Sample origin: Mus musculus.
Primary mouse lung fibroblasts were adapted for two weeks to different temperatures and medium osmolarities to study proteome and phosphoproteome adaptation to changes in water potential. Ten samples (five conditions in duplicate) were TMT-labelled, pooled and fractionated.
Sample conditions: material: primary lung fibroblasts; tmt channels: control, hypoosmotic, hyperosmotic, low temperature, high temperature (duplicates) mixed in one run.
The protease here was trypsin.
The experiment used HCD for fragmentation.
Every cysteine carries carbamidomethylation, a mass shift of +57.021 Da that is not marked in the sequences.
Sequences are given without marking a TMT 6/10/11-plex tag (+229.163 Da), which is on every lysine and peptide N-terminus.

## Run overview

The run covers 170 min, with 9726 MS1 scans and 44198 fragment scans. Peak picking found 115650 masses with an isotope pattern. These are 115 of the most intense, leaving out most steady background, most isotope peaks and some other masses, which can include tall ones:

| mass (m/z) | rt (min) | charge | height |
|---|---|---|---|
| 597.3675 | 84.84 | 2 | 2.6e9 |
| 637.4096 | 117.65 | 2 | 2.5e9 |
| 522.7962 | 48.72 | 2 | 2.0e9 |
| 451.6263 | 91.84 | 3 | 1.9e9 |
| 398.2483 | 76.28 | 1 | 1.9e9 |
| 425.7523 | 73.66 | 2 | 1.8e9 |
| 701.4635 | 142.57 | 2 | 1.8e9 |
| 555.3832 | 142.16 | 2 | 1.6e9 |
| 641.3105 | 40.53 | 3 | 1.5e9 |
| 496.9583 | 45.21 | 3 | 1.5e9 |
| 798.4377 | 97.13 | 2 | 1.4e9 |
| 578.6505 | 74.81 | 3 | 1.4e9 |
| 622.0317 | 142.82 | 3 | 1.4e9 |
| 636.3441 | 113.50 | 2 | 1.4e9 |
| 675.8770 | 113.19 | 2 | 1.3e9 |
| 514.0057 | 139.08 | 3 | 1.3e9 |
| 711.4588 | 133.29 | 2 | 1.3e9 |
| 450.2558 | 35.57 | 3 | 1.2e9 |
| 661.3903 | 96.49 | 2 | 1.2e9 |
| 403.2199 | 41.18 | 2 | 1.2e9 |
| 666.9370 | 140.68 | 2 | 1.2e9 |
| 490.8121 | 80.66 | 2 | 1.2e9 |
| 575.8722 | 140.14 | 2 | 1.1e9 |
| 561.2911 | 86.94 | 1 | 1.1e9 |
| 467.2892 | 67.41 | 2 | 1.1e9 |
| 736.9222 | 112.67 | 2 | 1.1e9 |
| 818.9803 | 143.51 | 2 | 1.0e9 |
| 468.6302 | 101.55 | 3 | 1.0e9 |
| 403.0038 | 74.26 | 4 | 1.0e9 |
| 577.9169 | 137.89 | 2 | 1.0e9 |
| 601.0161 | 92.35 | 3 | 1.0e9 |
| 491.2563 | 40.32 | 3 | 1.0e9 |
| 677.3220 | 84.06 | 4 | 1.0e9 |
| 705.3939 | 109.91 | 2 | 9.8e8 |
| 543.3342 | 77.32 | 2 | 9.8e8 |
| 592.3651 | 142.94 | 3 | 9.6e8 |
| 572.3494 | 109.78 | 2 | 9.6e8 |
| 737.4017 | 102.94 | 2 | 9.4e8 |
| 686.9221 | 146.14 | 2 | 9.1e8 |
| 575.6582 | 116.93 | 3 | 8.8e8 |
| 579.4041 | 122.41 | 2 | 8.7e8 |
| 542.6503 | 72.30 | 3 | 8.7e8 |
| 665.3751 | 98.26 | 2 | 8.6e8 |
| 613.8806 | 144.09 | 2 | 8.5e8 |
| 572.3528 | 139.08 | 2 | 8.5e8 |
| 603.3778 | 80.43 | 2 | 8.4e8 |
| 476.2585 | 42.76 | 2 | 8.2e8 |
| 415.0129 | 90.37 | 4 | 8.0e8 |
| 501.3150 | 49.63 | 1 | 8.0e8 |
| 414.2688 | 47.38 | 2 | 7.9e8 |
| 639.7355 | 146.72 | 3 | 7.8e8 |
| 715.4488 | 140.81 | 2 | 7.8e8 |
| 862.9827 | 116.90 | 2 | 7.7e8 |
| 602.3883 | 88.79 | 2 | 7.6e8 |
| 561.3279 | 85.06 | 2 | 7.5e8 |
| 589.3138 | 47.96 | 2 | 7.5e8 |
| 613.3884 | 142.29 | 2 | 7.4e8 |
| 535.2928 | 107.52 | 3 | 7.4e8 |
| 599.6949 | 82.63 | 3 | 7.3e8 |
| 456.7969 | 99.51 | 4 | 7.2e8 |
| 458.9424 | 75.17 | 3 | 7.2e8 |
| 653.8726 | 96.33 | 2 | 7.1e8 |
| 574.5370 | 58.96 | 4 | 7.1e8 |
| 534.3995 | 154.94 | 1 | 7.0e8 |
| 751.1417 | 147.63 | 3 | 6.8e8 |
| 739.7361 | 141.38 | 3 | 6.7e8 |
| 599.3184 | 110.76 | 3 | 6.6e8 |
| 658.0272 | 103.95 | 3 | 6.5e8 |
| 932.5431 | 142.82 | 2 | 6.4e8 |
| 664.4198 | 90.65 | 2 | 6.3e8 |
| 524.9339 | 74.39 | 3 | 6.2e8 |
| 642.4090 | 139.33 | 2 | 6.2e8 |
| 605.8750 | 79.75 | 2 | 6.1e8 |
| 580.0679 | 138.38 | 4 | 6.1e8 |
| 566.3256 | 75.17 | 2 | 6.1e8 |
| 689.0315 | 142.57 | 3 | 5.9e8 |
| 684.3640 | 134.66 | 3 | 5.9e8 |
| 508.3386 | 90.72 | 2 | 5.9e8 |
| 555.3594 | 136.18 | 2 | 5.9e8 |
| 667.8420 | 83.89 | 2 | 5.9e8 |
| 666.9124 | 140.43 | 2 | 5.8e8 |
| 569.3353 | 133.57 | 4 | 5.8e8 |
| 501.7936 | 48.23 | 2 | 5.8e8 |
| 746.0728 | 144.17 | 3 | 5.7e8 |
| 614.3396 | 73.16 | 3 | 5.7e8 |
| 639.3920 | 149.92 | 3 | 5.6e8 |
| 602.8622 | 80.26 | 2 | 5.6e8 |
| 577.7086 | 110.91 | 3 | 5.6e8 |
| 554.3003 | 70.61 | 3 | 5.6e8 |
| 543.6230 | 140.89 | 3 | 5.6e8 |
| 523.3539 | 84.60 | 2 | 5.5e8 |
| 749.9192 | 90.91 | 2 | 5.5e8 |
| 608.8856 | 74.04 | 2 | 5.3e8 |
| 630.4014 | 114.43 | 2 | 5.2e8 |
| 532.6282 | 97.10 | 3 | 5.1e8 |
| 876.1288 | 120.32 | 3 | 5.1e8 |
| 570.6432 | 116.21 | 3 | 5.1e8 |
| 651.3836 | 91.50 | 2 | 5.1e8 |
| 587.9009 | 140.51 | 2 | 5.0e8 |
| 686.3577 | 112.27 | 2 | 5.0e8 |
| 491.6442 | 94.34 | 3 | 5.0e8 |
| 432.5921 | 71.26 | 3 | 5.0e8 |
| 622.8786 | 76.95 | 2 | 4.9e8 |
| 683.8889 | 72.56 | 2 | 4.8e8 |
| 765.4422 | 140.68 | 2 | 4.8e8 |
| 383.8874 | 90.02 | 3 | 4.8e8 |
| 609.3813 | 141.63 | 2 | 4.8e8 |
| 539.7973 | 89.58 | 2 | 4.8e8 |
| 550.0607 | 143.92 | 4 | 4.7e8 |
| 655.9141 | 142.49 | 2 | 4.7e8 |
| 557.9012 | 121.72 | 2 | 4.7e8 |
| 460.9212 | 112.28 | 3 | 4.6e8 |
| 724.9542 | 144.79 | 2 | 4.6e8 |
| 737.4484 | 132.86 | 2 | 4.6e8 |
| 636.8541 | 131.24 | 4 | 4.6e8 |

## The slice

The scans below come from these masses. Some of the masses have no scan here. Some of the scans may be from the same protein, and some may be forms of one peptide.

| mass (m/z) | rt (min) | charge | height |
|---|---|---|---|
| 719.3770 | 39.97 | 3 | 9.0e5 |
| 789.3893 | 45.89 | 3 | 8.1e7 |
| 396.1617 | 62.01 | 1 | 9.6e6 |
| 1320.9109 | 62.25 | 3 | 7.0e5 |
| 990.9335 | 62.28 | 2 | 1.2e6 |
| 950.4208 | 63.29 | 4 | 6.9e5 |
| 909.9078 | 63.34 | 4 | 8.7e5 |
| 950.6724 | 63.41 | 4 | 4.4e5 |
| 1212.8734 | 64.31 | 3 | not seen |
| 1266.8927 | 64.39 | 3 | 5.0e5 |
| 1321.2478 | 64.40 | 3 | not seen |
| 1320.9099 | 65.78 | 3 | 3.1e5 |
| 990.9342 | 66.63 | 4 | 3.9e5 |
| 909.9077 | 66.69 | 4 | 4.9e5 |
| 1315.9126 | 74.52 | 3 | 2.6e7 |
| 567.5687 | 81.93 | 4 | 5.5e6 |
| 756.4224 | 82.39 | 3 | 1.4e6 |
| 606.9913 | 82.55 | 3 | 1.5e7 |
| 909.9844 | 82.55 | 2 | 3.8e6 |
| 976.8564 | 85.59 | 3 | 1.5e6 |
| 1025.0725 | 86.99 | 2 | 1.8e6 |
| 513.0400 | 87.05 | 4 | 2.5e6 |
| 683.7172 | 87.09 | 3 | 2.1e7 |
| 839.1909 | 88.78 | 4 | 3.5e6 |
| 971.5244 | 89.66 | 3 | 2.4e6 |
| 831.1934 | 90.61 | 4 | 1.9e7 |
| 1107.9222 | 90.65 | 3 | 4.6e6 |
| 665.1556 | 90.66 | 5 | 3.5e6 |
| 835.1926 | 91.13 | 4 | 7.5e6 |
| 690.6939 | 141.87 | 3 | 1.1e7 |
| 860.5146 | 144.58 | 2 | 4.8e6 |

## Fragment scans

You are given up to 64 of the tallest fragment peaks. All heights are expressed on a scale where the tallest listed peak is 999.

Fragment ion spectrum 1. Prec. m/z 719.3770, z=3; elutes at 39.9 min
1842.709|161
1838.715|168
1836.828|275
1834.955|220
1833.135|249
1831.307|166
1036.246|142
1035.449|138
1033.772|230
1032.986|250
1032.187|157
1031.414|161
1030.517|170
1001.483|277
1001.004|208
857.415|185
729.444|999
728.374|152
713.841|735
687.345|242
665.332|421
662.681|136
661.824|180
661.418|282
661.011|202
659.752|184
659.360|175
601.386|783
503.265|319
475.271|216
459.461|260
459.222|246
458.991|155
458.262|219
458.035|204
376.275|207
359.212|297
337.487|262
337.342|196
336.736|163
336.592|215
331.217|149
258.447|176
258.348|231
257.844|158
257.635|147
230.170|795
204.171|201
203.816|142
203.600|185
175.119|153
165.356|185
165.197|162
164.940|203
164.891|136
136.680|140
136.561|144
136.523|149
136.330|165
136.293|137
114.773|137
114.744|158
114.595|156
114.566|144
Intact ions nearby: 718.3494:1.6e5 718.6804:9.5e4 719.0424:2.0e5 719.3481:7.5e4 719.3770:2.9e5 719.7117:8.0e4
Ions assigned: 376.275: y1 +K; 601.386: y4 +PGA; 729.444: y6 +GA; 359.212: b1 +E; 503.265: b3 +GS; 728.374: b6 +PGA; 857.415: b7 +E; 713.841: b13^2; 331.217: a1; 475.271: a3; 230.170: cleaved tag
Proposed sequence: EGSPGAEGSPGRDGAPGAK isolated at M+1 (0.90)

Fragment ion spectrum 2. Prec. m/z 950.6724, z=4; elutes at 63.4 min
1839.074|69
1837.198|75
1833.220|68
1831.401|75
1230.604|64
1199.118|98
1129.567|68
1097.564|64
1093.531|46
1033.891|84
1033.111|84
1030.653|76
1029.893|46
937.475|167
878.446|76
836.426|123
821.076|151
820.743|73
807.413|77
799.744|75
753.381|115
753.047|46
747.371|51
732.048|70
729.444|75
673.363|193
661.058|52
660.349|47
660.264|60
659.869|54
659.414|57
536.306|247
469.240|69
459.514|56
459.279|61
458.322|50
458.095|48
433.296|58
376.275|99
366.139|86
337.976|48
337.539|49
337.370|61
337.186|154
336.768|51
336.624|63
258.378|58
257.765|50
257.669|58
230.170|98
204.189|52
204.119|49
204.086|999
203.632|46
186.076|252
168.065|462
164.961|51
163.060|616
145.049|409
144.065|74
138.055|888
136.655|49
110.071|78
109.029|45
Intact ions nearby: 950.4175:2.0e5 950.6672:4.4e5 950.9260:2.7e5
Ions assigned: 376.275: y1 +K; 536.306: y2 +C; 673.363: y3 +H; 337.186: y3^2; 836.426: y4 +Y; 937.475: y5 +T; 469.240: y5^2; 807.413: b5; 878.446: b6 +A; 1093.531: b8 +SQ; 138.055: ox HexNAc fragment; 144.065: ox HexNAc fragment; 168.065: ox HexNAc-2H2O; 186.076: ox HexNAc-H2O; 204.086: ox HexNAc; 366.139: ox HexHexNAc; 753.047: Y0^3; 820.743: Y1^3; 1230.604: Y1^2; 110.071: immonium H; 230.170: cleaved tag; 753.381: Y0^3+i; 821.076: Y1^3+i
Proposed sequence: LM(+15.99)STEASQN(+1540.53)ITYHCK isolated at M+2 (0.90)

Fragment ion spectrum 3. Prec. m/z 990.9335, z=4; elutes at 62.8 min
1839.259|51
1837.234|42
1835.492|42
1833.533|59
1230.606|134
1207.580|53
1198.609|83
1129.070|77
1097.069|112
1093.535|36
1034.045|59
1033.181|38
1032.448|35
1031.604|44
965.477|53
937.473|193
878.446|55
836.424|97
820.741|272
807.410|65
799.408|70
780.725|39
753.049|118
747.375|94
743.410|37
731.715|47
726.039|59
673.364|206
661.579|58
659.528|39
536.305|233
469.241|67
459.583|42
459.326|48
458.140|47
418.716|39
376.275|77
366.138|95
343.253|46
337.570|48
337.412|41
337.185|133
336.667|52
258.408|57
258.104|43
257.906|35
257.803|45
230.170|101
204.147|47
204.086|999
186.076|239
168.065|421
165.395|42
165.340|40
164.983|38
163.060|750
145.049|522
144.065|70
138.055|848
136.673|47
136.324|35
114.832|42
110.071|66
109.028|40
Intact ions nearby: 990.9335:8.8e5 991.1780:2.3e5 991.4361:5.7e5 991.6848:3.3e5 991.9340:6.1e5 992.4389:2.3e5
Ions assigned: 376.275: y1 +K; 536.305: y2 +C; 673.364: y3 +H; 337.185: y3^2; 836.424: y4 +Y; 418.716: y4^2; 937.473: y5 +T; 469.241: y5^2; 343.253: b1 +L; 807.410: b5; 878.446: b6 +A; 965.477: b7 +S; 1093.535: b8 +Q; 1207.580: b9 +N; 743.410: b5-CH4SO; 138.055: ox HexNAc fragment; 144.065: ox HexNAc fragment; 168.065: ox HexNAc-2H2O; 186.076: ox HexNAc-H2O; 204.086: ox HexNAc; 366.138: ox HexHexNAc; 753.049: Y0^3; 820.741: Y1^3; 1129.070: Y0^2; 1230.606: Y1^2; 110.071: immonium H; 230.170: cleaved tag
Proposed sequence: LM(+15.99)STEASQN(+1702.58)ITYHCK isolated at M+1 (0.90)

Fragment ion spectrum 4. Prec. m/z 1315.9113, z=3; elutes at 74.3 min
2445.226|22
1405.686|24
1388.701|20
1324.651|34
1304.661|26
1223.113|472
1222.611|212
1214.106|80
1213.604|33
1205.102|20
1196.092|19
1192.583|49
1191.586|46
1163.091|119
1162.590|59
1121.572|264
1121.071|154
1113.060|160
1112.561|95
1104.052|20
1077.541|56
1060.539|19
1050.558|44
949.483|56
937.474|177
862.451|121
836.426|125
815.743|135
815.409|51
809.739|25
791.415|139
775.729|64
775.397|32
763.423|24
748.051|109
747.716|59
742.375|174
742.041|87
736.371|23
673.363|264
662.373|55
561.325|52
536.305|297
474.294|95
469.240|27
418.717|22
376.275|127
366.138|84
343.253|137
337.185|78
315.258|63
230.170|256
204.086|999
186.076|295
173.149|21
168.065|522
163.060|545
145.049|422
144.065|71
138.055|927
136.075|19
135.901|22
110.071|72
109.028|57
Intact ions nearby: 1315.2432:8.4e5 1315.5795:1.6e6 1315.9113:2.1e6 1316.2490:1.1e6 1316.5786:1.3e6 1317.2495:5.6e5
Ions assigned: 376.275: y1 +K; 536.305: y2 +C; 673.363: y3 +H; 337.185: y3^2; 836.426: y4 +Y; 418.717: y4^2; 937.474: y5 +T; 469.240: y5^2; 1050.558: y6 +I; 343.253: b1 +L; 474.294: b2 +M; 561.325: b3 +S; 662.373: b4 +T; 791.415: b5 +E; 862.451: b6 +A; 949.483: b7 +S; 1077.541: b8 +Q; 1191.586: b9 +N; 1304.661: b10 +I; 1388.701: b11-NH3; 315.258: a1; 763.423: a5; 138.055: ox HexNAc fragment; 144.065: ox HexNAc fragment; 168.065: ox HexNAc-2H2O; 186.076: ox HexNAc-H2O; 204.086: ox HexNAc; 366.138: ox HexHexNAc; 747.716: Y0^3; 815.409: Y1^3; 1121.071: Y0^2; 1222.611: Y1^2; 110.071: immonium H; 136.075: immonium Y; 230.170: cleaved tag; 748.051: Y0^3+i; 815.743: Y1^3+i; 1121.572: Y0^2+i; 1192.583: b9+i; 1223.113: Y1^2+i
Proposed sequence: LMSTEASQN(+1702.58)ITYHCK isolated at M+2 (0.90)

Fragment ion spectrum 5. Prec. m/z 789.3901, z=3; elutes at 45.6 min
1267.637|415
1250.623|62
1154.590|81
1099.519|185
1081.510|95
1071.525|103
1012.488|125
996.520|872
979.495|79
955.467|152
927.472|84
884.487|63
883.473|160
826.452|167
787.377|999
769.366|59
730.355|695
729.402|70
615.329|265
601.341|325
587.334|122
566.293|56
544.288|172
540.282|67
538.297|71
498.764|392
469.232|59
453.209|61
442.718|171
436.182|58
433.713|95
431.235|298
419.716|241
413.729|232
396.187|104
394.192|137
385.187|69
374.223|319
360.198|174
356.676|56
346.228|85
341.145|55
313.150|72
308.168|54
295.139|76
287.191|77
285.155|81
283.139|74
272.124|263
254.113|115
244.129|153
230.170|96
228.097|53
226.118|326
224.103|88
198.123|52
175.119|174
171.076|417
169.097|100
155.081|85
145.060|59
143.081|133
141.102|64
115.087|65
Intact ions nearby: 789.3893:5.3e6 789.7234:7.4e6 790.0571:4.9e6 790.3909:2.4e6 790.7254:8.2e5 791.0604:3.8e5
Ions assigned: 175.119: y1 +R; 360.198: y3 +GQ; 431.235: y4 +A; 601.341: y6 +GI; 729.402: y7 +Q; 826.452: y8 +P; 413.729: y8^2; 883.473: y9 +G; 996.520: y10 +P(+15.99); 498.764: y10^2; 1154.590: y12 +GT; 1267.637: y13 +P(+15.99); 287.191: b1 +G; 374.223: b2 +S; 544.288: b4 +P(+15.99)G; 615.329: b5 +A; 730.355: b6 +D; 787.377: b7 +G; 955.467: b9 +PA; 1012.488: b10 +G; 1099.519: b11 +S; 979.495: y10-NH3; 540.282: y11-H2O^2; 769.366: b7-H2O; 1081.510: b11-H2O; 346.228: a2; 587.334: a5; 927.472: a9; 1071.525: a11; 141.102: int(PA-CO); 143.081: int(P(+15.99)G-CO); 145.060: int(GS); 155.081: int(GP); 169.097: int(PA); 171.076: int(P(+15.99)G); 198.123: int(PQ-CO); 226.118: int(PQ); 254.113: int(P(+15.99)GT-H2O); 272.124: int(P(+15.99)GT); 283.139: int(GPQ); 313.150: int(PAGS); 341.145: int(ADGP); 396.187: int(P(+15.99)GPQ); 453.209: int(P(+15.99)GPQG); 566.293: int(P(+15.99)GPQGI); 230.170: cleaved tag
Proposed sequence: GSP(+15.99)GADGPAGSP(+15.99)GTP(+15.99)GPQGIAGQR (0.75); anything else (0.25)

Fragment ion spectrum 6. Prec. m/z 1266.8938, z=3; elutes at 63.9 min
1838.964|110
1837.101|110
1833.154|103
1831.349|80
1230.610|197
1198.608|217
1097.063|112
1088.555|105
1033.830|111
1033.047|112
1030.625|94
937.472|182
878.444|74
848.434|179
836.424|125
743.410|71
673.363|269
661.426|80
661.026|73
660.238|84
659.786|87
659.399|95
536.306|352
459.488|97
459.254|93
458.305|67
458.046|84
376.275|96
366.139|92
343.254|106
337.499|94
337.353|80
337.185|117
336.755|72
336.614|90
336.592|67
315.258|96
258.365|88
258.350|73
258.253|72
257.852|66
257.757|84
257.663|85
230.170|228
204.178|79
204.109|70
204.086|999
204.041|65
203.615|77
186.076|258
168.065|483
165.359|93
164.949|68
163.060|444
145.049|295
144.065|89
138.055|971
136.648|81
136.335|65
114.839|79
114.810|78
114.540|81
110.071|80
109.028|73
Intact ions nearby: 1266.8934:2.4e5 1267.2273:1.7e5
Ions assigned: none
Proposed sequence: unassigned

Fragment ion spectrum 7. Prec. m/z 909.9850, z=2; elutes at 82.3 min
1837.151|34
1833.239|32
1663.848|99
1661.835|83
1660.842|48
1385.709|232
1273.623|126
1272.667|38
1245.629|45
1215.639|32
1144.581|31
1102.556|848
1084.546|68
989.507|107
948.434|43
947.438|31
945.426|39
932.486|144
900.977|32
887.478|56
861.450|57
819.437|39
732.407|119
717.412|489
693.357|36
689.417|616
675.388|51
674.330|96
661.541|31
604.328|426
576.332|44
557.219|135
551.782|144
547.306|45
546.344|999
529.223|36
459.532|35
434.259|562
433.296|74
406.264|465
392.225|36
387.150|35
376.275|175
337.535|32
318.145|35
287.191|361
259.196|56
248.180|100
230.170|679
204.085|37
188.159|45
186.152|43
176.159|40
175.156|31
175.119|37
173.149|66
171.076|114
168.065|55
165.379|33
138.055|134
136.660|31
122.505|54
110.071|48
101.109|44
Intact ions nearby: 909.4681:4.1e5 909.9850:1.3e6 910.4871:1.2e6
Ions assigned: 376.275: y1 +K; 433.296: y2 +G; 546.344: y3 +P(+15.99); 675.388: y4 +E; 732.407: y5 +G; 819.437: y6 +S; 932.486: y7 +P(+15.99); 989.507: y8 +G; 1102.556: y9 +P(+15.99); 551.782: y9^2; 1215.639: y10 +L; 1272.667: y11 +G; 1385.709: y12 +P(+15.99); 693.357: y12^2; 287.191: b1 +G; 434.259: b2 +F; 547.306: b3 +P(+15.99); 604.328: b4 +G; 717.412: b5 +L; 887.478: b7 +P(+15.99)G; 1144.581: b10 +P(+15.99)SG; 1273.623: b11 +E; 1084.546: y9-H2O; 259.196: a1; 406.264: a2; 576.332: a4; 689.417: a5; 1245.629: a11; 900.977: precursor-H2O^2; 171.076: int(P(+15.99)G); 318.145: int(FP(+15.99)G); 387.150: int(P(+15.99)SGE); 557.219: int(P(+15.99)GP(+15.99)SGE); 230.170: cleaved tag
Proposed sequence: GFP(+15.99)GLP(+15.99)GP(+15.99)SGEP(+15.99)GK (0.90)

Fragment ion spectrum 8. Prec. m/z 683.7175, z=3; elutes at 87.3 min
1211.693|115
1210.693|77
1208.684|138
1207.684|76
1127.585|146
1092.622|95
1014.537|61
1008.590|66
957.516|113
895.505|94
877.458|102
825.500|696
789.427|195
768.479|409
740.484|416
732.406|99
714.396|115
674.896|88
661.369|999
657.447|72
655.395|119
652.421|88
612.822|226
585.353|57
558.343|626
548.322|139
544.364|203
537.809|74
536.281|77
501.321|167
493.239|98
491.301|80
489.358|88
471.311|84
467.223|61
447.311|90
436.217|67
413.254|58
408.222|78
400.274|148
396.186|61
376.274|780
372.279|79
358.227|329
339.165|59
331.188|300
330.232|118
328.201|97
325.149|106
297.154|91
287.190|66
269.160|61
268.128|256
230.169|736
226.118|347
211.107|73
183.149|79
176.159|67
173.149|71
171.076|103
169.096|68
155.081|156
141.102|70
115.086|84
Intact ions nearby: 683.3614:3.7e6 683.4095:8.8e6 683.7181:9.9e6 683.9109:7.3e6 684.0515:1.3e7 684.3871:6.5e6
Ions assigned: 376.274: y1 +K; 491.301: y2 +D; 548.322: y3 +G; 661.369: y4 +P(+15.99); 331.188: y4^2; 732.406: y5 +A; 789.427: y6 +G; 957.516: y8 +PA; 1014.537: y9 +G; 1127.585: y10 +P(+15.99); 612.822: y11^2 +P; 287.190: b1 +G; 400.274: b2 +L; 501.321: b3 +T; 558.343: b4 +G; 655.395: b5 +P; 768.479: b6 +I; 825.500: b7 +G; 1092.622: b10 +PP(+15.99)G; 714.396: y5-H2O; 372.279: a2; 740.484: a6; 141.102: int(PA-CO); 155.081: int(GP); 169.096: int(PA); 171.076: int(P(+15.99)G); 211.107: int(PP(+15.99)); 226.118: int(GPA); 268.128: int(GPP(+15.99)); 297.154: int(PAGA); 325.149: int(GPP(+15.99)G); 339.165: int(P(+15.99)GPA); 396.186: int(P(+15.99)GPAG); 436.217: int(PP(+15.99)GPA); 467.223: int(P(+15.99)GPAGA); 493.239: int(PP(+15.99)GPAG); 230.169: cleaved tag
Proposed sequence: GLTGPIGPP(+15.99)GPAGAP(+15.99)GDK (0.90)

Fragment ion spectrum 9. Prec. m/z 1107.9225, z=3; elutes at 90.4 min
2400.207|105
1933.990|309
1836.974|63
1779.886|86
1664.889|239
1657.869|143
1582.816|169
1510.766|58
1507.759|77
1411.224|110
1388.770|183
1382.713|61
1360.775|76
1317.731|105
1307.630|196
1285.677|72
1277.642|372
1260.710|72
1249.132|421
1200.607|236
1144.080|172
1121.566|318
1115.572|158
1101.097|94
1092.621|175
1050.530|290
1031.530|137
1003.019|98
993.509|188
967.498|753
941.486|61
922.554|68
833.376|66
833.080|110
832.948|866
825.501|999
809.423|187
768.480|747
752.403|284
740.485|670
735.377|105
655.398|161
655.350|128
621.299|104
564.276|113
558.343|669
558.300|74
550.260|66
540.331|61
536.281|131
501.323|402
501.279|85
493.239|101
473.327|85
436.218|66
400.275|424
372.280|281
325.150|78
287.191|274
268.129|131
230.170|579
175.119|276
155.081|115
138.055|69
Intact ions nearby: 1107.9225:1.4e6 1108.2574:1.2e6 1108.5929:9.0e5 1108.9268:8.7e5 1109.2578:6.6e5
Relative to scan 8, this peptide measures about 1272.61 Da heavier. The peaks in common include that scan's b1, b2, b3, b4, b5, b6, b7 and b10. Shifted by that mass, divided by the ion's charge: that scan's y4 to 1933.990 (y19 here), y4^2 to 967.498 (y19^2 here), y10 to 2400.207 (y25 here), y11^2 to 1249.132 (y26^2 here).
Ions assigned: 175.119: y1 +R; 501.279: y5; 558.300: y6 +G; 655.350: y7 +P; 752.403: y8 +P; 809.423: y9 +G; 993.509: y11 +PS; 1050.530: y12 +G; 1121.566: y13 +A; 1307.630: y15 +GE; 1664.889: y16 +K; 832.948: y16^2; 1933.990: y19 +PGD; 967.498: y19^2; 1003.019: y20^2 +A; 1031.530: y21^2 +G; 1115.572: y23^2 +PA; 1144.080: y24^2 +G; 2400.207: y25 +P(+15.99); 1200.607: y25^2; 1249.132: y26^2 +P; 1277.642: y27^2 +G; 287.191: b1 +G; 400.275: b2 +L; 501.323: b3 +T; 558.343: b4 +G; 655.398: b5 +P; 768.480: b6 +I; 825.501: b7 +G; 922.554: b8 +P; 1092.621: b10 +P(+15.99)G; 1260.710: b12 +PA; 1317.731: b13 +G; 1388.770: b14 +A; 1657.869: b17 +PGD; 1101.097: b20^2 +KGE; 1285.677: b25^2; 735.377: y8-NH3; 540.331: b4-H2O; 372.280: a2; 473.327: a3; 740.485: a6; 1360.775: a14; 155.081: int(GP); 268.129: int(GPP(+15.99)); 325.150: int(GPP(+15.99)G); 436.218: int(PP(+15.99)GPA); 493.239: int(PP(+15.99)GPAG); 230.170: cleaved tag
Proposed sequence: GLTGPIGPP(+15.99)GPAGAPGDKGEAGPSGPPGPTGAR (0.90)

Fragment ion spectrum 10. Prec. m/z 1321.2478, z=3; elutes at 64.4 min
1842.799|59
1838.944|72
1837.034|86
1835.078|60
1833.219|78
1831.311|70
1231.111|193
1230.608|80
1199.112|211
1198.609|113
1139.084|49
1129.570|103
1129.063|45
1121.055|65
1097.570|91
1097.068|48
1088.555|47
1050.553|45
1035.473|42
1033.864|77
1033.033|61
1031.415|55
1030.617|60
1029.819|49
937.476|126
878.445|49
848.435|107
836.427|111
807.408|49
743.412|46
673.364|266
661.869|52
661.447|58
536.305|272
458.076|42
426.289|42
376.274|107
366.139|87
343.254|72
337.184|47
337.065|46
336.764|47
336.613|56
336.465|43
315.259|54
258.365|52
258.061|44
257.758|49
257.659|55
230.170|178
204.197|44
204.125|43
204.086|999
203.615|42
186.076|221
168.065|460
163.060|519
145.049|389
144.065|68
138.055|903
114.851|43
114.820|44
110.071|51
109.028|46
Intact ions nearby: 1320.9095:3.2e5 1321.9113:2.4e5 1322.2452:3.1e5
Ions assigned: 376.274: y1 +K; 536.305: y2 +C; 673.364: y3 +H; 337.184: y3^2; 836.427: y4 +Y; 937.476: y5 +T; 1050.553: y6 +I; 343.254: b1 +L; 807.408: b5; 878.445: b6 +A; 426.289: b2-CH4SO; 743.412: b5-CH4SO; 315.259: a1; 138.055: ox HexNAc fragment; 144.065: ox HexNAc fragment; 168.065: ox HexNAc-2H2O; 186.076: ox HexNAc-H2O; 204.086: ox HexNAc; 366.139: ox HexHexNAc; 1129.063: Y0^2; 1230.608: Y1^2; 110.071: immonium H; 230.170: cleaved tag; 1129.570: Y0^2+i; 1231.111: Y1^2+i
Proposed sequence: LM(+15.99)STEASQN(+1702.58)ITYHCK isolated at M+2 (0.90)

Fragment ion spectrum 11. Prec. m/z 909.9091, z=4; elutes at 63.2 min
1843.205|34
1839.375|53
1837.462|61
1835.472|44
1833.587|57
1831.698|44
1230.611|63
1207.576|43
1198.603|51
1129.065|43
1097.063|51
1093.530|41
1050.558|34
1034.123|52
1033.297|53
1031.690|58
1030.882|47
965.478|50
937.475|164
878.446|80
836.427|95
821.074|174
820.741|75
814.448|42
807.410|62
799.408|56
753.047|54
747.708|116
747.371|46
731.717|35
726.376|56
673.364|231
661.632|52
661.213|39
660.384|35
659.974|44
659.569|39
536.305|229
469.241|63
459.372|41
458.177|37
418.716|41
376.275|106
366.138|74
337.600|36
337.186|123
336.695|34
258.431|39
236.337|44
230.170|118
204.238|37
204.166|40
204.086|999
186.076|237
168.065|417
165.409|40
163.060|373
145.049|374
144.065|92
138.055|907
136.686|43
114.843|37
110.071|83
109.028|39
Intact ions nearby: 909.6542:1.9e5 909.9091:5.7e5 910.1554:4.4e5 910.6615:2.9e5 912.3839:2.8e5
Ions assigned: 376.275: y1 +K; 536.305: y2 +C; 673.364: y3 +H; 337.186: y3^2; 836.427: y4 +Y; 418.716: y4^2; 937.475: y5 +T; 469.241: y5^2; 1050.558: y6 +I; 807.410: b5; 878.446: b6 +A; 965.478: b7 +S; 1093.530: b8 +Q; 1207.576: b9 +N; 814.448: b6-CH4SO; 138.055: ox HexNAc fragment; 144.065: ox HexNAc fragment; 168.065: ox HexNAc-2H2O; 186.076: ox HexNAc-H2O; 204.086: ox HexNAc; 366.138: ox HexHexNAc; 753.047: Y0^3; 820.741: Y1^3; 1129.065: Y0^2; 1230.611: Y1^2; 110.071: immonium H; 230.170: cleaved tag; 821.074: Y1^3+i
Proposed sequence: LM(+15.99)STEASQN(+1378.48)ITYHCK isolated at M+1 (0.90)

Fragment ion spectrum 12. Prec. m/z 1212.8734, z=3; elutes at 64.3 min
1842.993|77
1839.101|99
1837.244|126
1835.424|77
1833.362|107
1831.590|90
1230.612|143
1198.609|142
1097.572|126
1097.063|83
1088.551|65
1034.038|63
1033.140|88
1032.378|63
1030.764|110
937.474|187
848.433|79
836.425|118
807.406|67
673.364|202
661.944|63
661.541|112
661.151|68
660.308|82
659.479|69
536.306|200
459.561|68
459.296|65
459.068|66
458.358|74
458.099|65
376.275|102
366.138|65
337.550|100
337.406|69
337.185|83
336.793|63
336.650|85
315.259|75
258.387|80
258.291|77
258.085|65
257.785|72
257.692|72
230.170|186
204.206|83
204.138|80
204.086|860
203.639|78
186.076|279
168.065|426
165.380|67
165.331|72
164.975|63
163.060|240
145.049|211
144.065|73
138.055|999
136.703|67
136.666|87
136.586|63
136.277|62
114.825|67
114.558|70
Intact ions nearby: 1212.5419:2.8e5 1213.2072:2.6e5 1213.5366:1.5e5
Ions assigned: none
Proposed sequence: none found

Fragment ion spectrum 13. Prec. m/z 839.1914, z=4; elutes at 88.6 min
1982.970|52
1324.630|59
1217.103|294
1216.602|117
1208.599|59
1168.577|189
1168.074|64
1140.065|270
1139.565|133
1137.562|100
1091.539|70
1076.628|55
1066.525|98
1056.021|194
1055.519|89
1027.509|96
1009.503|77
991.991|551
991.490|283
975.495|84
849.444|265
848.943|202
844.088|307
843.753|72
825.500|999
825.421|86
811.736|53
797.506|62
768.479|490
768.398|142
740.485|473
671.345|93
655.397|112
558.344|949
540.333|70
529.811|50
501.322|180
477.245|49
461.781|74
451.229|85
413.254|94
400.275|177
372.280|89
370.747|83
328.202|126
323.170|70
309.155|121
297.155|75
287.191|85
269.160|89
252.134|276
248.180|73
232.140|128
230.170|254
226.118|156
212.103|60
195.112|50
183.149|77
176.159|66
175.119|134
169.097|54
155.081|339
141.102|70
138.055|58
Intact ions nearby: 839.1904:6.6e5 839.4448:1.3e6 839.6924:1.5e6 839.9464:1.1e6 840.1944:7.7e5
Compared with scan 9, the neutral mass is about 31.99 Da heavier. Shared peaks include scan 9's b1, b2, b3, b4, b5, b6, b7 and y1. Moved by the same mass, divided by the ion's charge: scan 9's y25^2 to 1216.602.
Ions assigned: 175.119: y1 +R; 671.345: y7; 768.398: y8 +P; 825.421: y9 +G; 1009.503: y11 +PS; 1066.525: y12 +G; 1137.562: y13 +A; 1139.565: y23^2; 1168.074: y24^2 +G; 1216.602: y25^2 +P; 843.753: y26^3 +P; 287.191: b1 +G; 400.275: b2 +L; 501.322: b3 +T; 558.344: b4 +G; 655.397: b5 +P; 768.479: b6 +I; 825.500: b7 +G; 1076.628: b10 +PPG; 991.490: y11-H2O; 540.333: b4-H2O; 372.280: a2; 740.485: a6; 797.506: a7; 155.081: int(GP); 195.112: int(PP); 226.118: int(AGP); 252.134: int(GPP); 309.155: int(GPPG); 230.170: cleaved tag; 1140.065: y23^2+i; 1217.103: y25^2+i
Proposed sequence: GLTGPIGPPGP(+15.99)AGAP(+15.99)GDKGEAGPSGPP(+15.99)GPTGAR (0.55); GLTGPIGPPGPAGAP(+15.99)GDKGEAGP(+15.99)SGPP(+15.99)GPTGAR (0.10); anything else (0.35)

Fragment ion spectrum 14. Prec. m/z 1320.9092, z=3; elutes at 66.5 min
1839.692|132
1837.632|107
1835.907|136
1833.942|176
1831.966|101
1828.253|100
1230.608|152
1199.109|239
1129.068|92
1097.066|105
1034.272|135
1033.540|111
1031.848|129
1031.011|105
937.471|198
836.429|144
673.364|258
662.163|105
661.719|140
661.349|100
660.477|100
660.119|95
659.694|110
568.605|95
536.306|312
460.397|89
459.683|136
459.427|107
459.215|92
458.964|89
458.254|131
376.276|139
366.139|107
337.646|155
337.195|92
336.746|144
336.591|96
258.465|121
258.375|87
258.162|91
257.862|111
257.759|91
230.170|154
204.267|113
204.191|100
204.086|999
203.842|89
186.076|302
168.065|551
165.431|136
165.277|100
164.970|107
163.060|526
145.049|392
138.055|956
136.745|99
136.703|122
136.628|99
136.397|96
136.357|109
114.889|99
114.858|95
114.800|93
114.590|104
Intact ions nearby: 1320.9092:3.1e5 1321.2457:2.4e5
Ions assigned: 376.276: y1 +K; 536.306: y2 +C; 673.364: y3 +H; 836.429: y4 +Y; 937.471: y5 +T; 1033.540: y6-NH3; 138.055: ox HexNAc fragment; 168.065: ox HexNAc-2H2O; 186.076: ox HexNAc-H2O; 204.086: ox HexNAc; 366.139: ox HexHexNAc; 1129.068: Y0^2; 1230.608: Y1^2; 230.170: cleaved tag
Proposed sequence: LM(+15.99)STEASQN(+1702.58)ITYHCK isolated at M+1 (0.90)

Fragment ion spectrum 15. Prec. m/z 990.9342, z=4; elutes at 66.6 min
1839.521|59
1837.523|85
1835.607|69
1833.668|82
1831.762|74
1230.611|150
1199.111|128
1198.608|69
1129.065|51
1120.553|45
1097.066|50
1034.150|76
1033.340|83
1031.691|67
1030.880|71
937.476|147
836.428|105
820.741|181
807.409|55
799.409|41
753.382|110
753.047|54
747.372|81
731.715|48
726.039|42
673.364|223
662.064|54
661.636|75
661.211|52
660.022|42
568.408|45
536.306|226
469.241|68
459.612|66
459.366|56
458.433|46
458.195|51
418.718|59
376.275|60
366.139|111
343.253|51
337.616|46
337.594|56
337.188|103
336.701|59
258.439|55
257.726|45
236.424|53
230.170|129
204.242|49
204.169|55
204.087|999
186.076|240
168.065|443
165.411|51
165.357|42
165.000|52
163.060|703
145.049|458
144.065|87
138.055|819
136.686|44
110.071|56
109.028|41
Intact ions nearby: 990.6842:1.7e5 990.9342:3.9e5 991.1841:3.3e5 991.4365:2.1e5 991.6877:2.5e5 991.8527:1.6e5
Ions assigned: 376.275: y1 +K; 536.306: y2 +C; 673.364: y3 +H; 337.188: y3^2; 836.428: y4 +Y; 418.718: y4^2; 937.476: y5 +T; 469.241: y5^2; 343.253: b1 +L; 807.409: b5; 138.055: ox HexNAc fragment; 144.065: ox HexNAc fragment; 168.065: ox HexNAc-2H2O; 186.076: ox HexNAc-H2O; 204.087: ox HexNAc; 366.139: ox HexHexNAc; 753.047: Y0^3; 820.741: Y1^3; 1129.065: Y0^2; 1230.611: Y1^2; 110.071: immonium H; 230.170: cleaved tag; 753.382: Y0^3+i
Proposed sequence: LM(+15.99)STEASQN(+1702.58)ITYHCK isolated at M+1 (0.90)

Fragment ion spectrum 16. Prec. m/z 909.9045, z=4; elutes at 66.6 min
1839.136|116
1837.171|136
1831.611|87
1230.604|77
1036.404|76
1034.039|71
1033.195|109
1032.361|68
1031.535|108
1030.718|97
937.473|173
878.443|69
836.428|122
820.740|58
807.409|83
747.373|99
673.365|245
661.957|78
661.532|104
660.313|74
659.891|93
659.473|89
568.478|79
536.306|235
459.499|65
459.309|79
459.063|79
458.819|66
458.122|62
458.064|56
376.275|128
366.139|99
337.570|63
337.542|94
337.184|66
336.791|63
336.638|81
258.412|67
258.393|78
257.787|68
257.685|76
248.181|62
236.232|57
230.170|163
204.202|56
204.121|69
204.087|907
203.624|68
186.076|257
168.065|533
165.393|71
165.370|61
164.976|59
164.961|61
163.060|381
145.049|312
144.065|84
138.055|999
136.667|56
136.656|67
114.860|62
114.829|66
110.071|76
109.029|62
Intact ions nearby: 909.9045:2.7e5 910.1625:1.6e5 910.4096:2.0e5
Ions assigned: none
Proposed sequence: unknown

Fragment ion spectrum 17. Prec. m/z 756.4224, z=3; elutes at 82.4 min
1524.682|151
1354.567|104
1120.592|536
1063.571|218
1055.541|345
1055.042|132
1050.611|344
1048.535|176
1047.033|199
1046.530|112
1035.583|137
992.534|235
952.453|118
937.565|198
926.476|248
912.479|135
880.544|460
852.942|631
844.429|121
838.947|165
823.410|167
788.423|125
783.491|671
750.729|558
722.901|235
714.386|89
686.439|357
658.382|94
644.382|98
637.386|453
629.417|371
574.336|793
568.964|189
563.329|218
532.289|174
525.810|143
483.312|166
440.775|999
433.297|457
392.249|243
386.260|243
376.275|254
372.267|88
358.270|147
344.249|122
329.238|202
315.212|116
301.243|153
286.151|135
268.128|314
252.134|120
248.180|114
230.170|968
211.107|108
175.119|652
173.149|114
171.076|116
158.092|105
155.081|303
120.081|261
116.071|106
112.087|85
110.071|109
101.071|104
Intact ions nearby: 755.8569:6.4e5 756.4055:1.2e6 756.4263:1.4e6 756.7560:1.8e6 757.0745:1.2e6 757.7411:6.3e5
Ions assigned: 376.275: y1 +K; 433.297: y2 +G; 629.417: y4 +PV; 315.212: y4^2; 686.439: y5 +G; 783.491: y6 +P; 392.249: y6^2; 880.544: y7 +P; 440.775: y7^2; 937.565: y8 +G; 1050.611: y9 +P(+15.99); 525.810: y9^2; 574.336: y10^2 +P; 329.238: b1 +V; 386.260: b2 +G; 483.312: b3 +P; 637.386: b5 +PG; 992.534: b9; 1063.571: b10 +A; 1120.592: b11 +G; 301.243: a1; 1035.583: a10; 155.081: int(GP); 171.076: int(P(+15.99)G); 211.107: int(PP(+15.99)); 252.134: int(GPP); 268.128: int(GPP(+15.99)); 230.170: cleaved tag
Proposed sequence: VGPPGPSGNAGPP(+15.99)GPPGPVGK (0.90)

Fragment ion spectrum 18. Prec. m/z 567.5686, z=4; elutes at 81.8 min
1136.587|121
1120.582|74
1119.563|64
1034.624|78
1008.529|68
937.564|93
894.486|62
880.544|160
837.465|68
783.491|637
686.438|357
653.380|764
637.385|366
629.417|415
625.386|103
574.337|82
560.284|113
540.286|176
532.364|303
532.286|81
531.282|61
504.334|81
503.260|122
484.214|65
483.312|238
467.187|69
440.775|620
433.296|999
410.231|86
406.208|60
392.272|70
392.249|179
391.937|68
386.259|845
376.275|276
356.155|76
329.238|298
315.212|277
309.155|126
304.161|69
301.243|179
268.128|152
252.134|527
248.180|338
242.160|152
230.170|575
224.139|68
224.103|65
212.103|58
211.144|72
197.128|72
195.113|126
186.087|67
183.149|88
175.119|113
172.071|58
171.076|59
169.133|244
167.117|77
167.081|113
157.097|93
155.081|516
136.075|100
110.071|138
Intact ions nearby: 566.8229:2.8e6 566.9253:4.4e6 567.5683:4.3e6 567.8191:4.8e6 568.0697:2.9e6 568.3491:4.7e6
Same neutral mass as scan 17, at another charge. A modification may sit on another residue here, which would move the fragments between the two sites. Recurring here: that scan's y4, y4^2, y5, y6, y6^2, y7, y7^2 and y8.
Ions assigned: 376.275: y1 +K; 433.296: y2 +G; 532.364: y3 +V; 629.417: y4 +P; 315.212: y4^2; 686.438: y5 +G; 783.491: y6 +P; 392.249: y6^2; 880.544: y7 +P; 440.775: y7^2; 937.564: y8 +G; 1034.624: y9 +P; 329.238: b1 +V; 386.259: b2 +G; 483.312: b3 +P; 653.380: b5 +P(+15.99)G; 837.465: b7 +PS; 894.486: b8 +G; 1008.529: b9 +N; 1136.587: b11 +AG; 1119.563: b11-NH3; 301.243: a1; 625.386: a5; 155.081: int(GP); 157.097: int(VG); 167.117: int(PP-CO); 169.133: int(PV-CO); 171.076: int(P(+15.99)G); 172.071: int(GN); 186.087: int(NA); 195.113: int(PP); 197.128: int(PV); 252.134: int(GPP); 268.128: int(GPP(+15.99)); 309.155: int(GPPG); 356.155: int(PSGN); 406.208: int(PGPPG); 484.214: int(PSGNAG); 503.260: int(PPGPPG); 230.170: cleaved tag
Proposed sequence: VGPP(+15.99)GPSGNAGPPGPPGPVGK (0.65); anything else (0.35)

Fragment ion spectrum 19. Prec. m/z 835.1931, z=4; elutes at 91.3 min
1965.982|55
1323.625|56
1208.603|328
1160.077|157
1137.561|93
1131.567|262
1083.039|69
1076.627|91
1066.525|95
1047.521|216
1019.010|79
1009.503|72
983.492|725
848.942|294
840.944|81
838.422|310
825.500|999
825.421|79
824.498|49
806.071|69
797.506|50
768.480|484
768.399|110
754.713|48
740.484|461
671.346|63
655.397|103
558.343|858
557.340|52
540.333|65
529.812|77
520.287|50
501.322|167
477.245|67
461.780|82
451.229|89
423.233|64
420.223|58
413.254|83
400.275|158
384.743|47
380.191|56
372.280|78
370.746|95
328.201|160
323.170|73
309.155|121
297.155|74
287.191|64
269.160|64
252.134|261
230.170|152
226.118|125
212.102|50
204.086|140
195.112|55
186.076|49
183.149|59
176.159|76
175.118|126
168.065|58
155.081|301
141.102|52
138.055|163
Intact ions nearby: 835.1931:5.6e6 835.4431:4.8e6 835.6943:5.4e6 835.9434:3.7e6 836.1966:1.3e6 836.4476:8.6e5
Against scan 9, this peptide measures about 16.00 Da heavier. Recurring here: scan 9's b1, b2, b3, b4, b5, b6, b7 and y1. Shifted by that mass: that scan's y7 to 671.346, y8 to 768.399, y9 to 825.421, y11 to 1009.503, y12 to 1066.525.
Ions assigned: 175.118: y1 +R; 671.346: y7; 768.399: y8 +P; 825.421: y9 +G; 1009.503: y11 +PS; 1066.525: y12 +G; 1137.561: y13 +A; 1323.625: y15 +GE; 840.944: y16^2 +K; 1965.982: y19 +P(+15.99)GD; 983.492: y19^2; 1019.010: y20^2 +A; 1047.521: y21^2 +G; 1083.039: y22^2 +A; 1131.567: y23^2 +P; 754.713: y23^3; 1160.077: y24^2 +G; 1208.603: y25^2 +P; 806.071: y25^3; 838.422: y26^3 +P; 287.191: b1 +G; 400.275: b2 +L; 501.322: b3 +T; 558.343: b4 +G; 655.397: b5 +P; 768.480: b6 +I; 825.500: b7 +G; 1076.627: b10 +PPG; 540.333: b4-H2O; 372.280: a2; 740.484: a6; 797.506: a7; 155.081: int(GP); 195.112: int(PP); 226.118: int(GPA); 252.134: int(GPP); 297.155: int(PAGA); 309.155: int(GPPG); 323.170: int(PGPA); 380.191: int(PGPAG); 420.223: int(PPGPA); 451.229: int(PGPAGA); 477.245: int(PPGPAG); 230.170: cleaved tag
Proposed sequence: GLTGPIGPPGPAGAP(+15.99)GDKGEAGPSGPP(+15.99)GPTGAR (0.65); anything else (0.35)

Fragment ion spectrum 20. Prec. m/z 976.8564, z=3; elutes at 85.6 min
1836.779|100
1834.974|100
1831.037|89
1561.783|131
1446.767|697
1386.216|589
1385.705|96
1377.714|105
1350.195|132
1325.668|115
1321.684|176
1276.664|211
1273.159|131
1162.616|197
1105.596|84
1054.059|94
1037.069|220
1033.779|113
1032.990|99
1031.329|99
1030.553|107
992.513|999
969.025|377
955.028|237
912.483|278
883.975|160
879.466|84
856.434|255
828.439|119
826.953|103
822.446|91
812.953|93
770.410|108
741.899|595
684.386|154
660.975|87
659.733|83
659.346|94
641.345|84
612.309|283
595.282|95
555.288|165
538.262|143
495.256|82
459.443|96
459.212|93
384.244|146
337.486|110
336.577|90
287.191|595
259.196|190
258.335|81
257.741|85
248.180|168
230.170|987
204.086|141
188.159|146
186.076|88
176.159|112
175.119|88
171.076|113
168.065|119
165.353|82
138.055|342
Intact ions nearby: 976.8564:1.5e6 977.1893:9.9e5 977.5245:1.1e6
Ions assigned: 175.119: y1 +R; 555.288: y5; 612.309: y6 +G; 822.446: y8 +PI; 879.466: y9 +G; 992.513: y10 +P(+15.99); 1105.596: y11 +L; 1162.616: y12 +G; 1276.664: y13 +N; 1446.767: y15 +GL; 1561.783: y16 +D; 1037.069: y19^2 +PGK; 1273.159: y25^2; 1321.684: y26^2 +P; 287.191: b1 +G; 384.244: b2 +P; 641.345: b5 +P(+15.99)GS; 856.434: b8 +AGS; 684.386: b11^2 +PGK; 741.899: b12^2 +D; 770.410: b13^2 +G; 826.953: b14^2 +L; 883.975: b15^2 +N; 912.483: b16^2 +G; 969.025: b17^2 +L; 1054.059: b19^2 +P(+15.99)G; 1377.714: b26^2; 538.262: y5-NH3; 595.282: y6-NH3; 259.196: a1; 828.439: a8; 171.076: int(P(+15.99)G); 230.170: cleaved tag
Proposed sequence: GPP(+15.99)GSAGSPGKDGLNGLP(+15.99)GPIGP(+15.99)P(+15.99)GPR (0.35); GPP(+15.99)GSAGSPGKDGLNGLP(+15.99)GPIGPP(+15.99)GP(+15.99)R (0.35); anything else (0.30)

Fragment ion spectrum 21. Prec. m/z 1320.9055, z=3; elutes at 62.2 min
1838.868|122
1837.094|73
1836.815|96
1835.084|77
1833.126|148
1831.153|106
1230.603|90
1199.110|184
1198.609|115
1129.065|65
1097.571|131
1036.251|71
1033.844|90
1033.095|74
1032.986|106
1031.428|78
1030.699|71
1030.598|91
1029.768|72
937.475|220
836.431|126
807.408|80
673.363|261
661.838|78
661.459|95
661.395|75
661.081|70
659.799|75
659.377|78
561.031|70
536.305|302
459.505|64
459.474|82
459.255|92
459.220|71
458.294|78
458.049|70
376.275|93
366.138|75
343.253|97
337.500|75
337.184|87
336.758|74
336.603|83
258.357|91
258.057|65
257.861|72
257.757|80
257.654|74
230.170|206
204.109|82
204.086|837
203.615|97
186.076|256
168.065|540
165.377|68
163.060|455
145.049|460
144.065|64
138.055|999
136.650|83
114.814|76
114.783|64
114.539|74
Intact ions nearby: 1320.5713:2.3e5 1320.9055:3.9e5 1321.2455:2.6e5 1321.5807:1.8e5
Ions assigned: 376.275: y1 +K; 536.305: y2 +C; 673.363: y3 +H; 337.184: y3^2; 836.431: y4 +Y; 937.475: y5 +T; 343.253: b1 +L; 807.408: b5; 138.055: ox HexNAc fragment; 144.065: ox HexNAc fragment; 168.065: ox HexNAc-2H2O; 186.076: ox HexNAc-H2O; 204.086: ox HexNAc; 366.138: ox HexHexNAc; 1129.065: Y0^2; 1230.603: Y1^2; 230.170: cleaved tag
Proposed sequence: LM(+15.99)STEASQN(+1702.58)ITYHCK isolated at M+1 (0.90)

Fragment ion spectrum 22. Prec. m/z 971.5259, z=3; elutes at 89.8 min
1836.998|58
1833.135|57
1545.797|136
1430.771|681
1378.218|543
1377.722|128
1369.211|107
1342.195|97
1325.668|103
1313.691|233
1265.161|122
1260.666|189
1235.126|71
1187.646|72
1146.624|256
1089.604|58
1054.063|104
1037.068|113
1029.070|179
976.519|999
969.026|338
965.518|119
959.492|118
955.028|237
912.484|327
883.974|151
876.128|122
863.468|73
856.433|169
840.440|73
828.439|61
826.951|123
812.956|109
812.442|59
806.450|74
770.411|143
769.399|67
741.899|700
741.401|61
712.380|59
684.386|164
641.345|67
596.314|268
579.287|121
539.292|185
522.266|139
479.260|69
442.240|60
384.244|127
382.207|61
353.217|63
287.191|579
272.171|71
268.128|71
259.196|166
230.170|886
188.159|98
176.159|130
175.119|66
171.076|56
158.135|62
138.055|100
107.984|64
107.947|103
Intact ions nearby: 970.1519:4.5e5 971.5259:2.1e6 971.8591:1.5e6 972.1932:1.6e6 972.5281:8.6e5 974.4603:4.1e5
Ions assigned: 175.119: y1 +R; 272.171: y2 +P; 442.240: y4 +P(+15.99)G; 539.292: y5 +P; 596.314: y6 +G; 806.450: y8 +PI; 863.468: y9 +G; 976.519: y10 +P(+15.99); 1089.604: y11 +L; 1146.624: y12 +G; 1260.666: y13 +N; 1430.771: y15 +GL; 1545.797: y16 +D; 1029.070: y19^2 +PGK; 1265.161: y25^2; 1313.691: y26^2 +P; 876.128: y26^3; 287.191: b1 +G; 384.244: b2 +P; 641.345: b5 +P(+15.99)GS; 712.380: b6 +A; 769.399: b7 +G; 856.433: b8 +S; 684.386: b11^2 +PGK; 741.899: b12^2 +D; 770.411: b13^2 +G; 826.951: b14^2 +L; 883.974: b15^2 +N; 912.484: b16^2 +G; 969.026: b17^2 +L; 1054.063: b19^2 +P(+15.99)G; 1187.646: b22^2 +PIG; 522.266: y5-NH3; 579.287: y6-NH3; 959.492: y10-NH3; 259.196: a1; 828.439: a8; 965.518: precursor-H2O^3; 171.076: int(P(+15.99)G); 268.128: int(PP(+15.99)G); 230.170: cleaved tag
Proposed sequence: GPP(+15.99)GSAGSPGKDGLNGLP(+15.99)GPIGPP(+15.99)GPR (0.70); anything else (0.30)

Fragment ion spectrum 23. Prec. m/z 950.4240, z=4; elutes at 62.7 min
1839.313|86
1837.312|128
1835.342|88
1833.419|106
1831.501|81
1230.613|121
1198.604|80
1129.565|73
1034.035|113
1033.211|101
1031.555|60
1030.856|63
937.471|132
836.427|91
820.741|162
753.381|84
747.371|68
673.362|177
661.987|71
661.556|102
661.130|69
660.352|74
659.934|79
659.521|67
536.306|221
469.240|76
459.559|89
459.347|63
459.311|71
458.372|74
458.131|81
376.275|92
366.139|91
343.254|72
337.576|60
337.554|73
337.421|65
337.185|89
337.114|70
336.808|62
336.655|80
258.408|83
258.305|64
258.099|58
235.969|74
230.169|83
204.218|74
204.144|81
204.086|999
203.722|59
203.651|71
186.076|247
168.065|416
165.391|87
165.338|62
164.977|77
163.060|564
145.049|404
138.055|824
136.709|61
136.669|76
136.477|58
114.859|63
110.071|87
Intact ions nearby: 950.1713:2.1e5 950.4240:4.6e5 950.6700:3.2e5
Ions assigned: none
Proposed sequence: no confident match

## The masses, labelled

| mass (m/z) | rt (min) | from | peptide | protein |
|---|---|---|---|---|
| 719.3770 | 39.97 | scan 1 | EGSPGAEGSPGRDGAPGAK isolated at M+1 | Col1a1 |
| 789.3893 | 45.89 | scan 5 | GSP(+15.99)GADGPAGSP(+15.99)GTP(+15.99)GPQGIAGQR (uncertain) | Col1a1, if the peptide is right |
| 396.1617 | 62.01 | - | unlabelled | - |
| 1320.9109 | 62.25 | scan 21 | LM(+15.99)STEASQN(+1702.58)ITYHCK isolated at M+1 | Col1a1 |
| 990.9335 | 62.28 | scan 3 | LM(+15.99)STEASQN(+1702.58)ITYHCK isolated at M+1 | Col1a1 |
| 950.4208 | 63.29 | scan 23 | unlabelled | - |
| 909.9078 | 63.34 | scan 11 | LM(+15.99)STEASQN(+1378.48)ITYHCK isolated at M+1 | Col1a1 |
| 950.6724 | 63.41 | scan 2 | LM(+15.99)STEASQN(+1540.53)ITYHCK isolated at M+2 | Col1a1 |
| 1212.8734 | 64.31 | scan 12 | unlabelled | - |
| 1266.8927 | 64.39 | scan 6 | unlabelled | - |
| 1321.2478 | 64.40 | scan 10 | LM(+15.99)STEASQN(+1702.58)ITYHCK isolated at M+2 | Col1a1 |
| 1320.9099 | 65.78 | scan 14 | LM(+15.99)STEASQN(+1702.58)ITYHCK isolated at M+1 | Col1a1 |
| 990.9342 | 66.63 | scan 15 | LM(+15.99)STEASQN(+1702.58)ITYHCK isolated at M+1 | Col1a1 |
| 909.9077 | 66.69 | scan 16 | unlabelled | - |
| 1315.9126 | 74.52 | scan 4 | LMSTEASQN(+1702.58)ITYHCK isolated at M+2 | Col1a1 |
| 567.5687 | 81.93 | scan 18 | VGPP(+15.99)GPSGNAGPPGPPGPVGK (uncertain) | Col1a1, if the peptide is right |
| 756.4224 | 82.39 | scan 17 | VGPPGPSGNAGPP(+15.99)GPPGPVGK | Col1a1 |
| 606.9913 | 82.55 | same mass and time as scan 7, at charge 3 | GFP(+15.99)GLP(+15.99)GP(+15.99)SGEP(+15.99)GK | Col1a1 (or a close relative) |
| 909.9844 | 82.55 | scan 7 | GFP(+15.99)GLP(+15.99)GP(+15.99)SGEP(+15.99)GK | Col1a1 (or a close relative) |
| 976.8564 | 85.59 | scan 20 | GPP(+15.99)GSAGSPGKDGLNGLP(+15.99)GPIGP(+15.99)P(+15.99)GPR (only a guess) | Col1a1, if the peptide is right |
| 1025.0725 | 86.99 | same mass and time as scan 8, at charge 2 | GLTGPIGPP(+15.99)GPAGAP(+15.99)GDK | Col1a1 |
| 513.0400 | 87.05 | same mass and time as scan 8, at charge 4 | GLTGPIGPP(+15.99)GPAGAP(+15.99)GDK | Col1a1 |
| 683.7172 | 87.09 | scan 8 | GLTGPIGPP(+15.99)GPAGAP(+15.99)GDK | Col1a1 |
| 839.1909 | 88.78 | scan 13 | GLTGPIGPPGP(+15.99)AGAP(+15.99)GDKGEAGPSGPP(+15.99)GPTGAR (uncertain) | Col1a1, if the peptide is right |
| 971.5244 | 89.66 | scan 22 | GPP(+15.99)GSAGSPGKDGLNGLP(+15.99)GPIGPP(+15.99)GPR (uncertain) | Col1a1, if the peptide is right |
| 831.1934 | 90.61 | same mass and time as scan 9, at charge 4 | GLTGPIGPP(+15.99)GPAGAPGDKGEAGPSGPPGPTGAR | Col1a1 |
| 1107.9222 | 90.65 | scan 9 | GLTGPIGPP(+15.99)GPAGAPGDKGEAGPSGPPGPTGAR | Col1a1 |
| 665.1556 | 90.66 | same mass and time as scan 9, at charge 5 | GLTGPIGPP(+15.99)GPAGAPGDKGEAGPSGPPGPTGAR | Col1a1 |
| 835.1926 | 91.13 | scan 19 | GLTGPIGPPGPAGAP(+15.99)GDKGEAGPSGPP(+15.99)GPTGAR (uncertain) | Col1a1, if the peptide is right |
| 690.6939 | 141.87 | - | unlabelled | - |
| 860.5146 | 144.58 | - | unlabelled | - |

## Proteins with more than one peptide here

- Scans 1, 2, 3, 4, 7, 8, 9, 10, 11, 14, 15, 17 and 21: 6 peptides of Collagen alpha-1(I) chain (Col1a1, P11087). These scans cover residues 753-785, 872-892, 960-973, 1004-1022 and 1346-1360 of its 1453 residues. 1 of the peptides could also come from a close relative. Scans 5, 13, 18, 19, 20 and 22 may belong here too.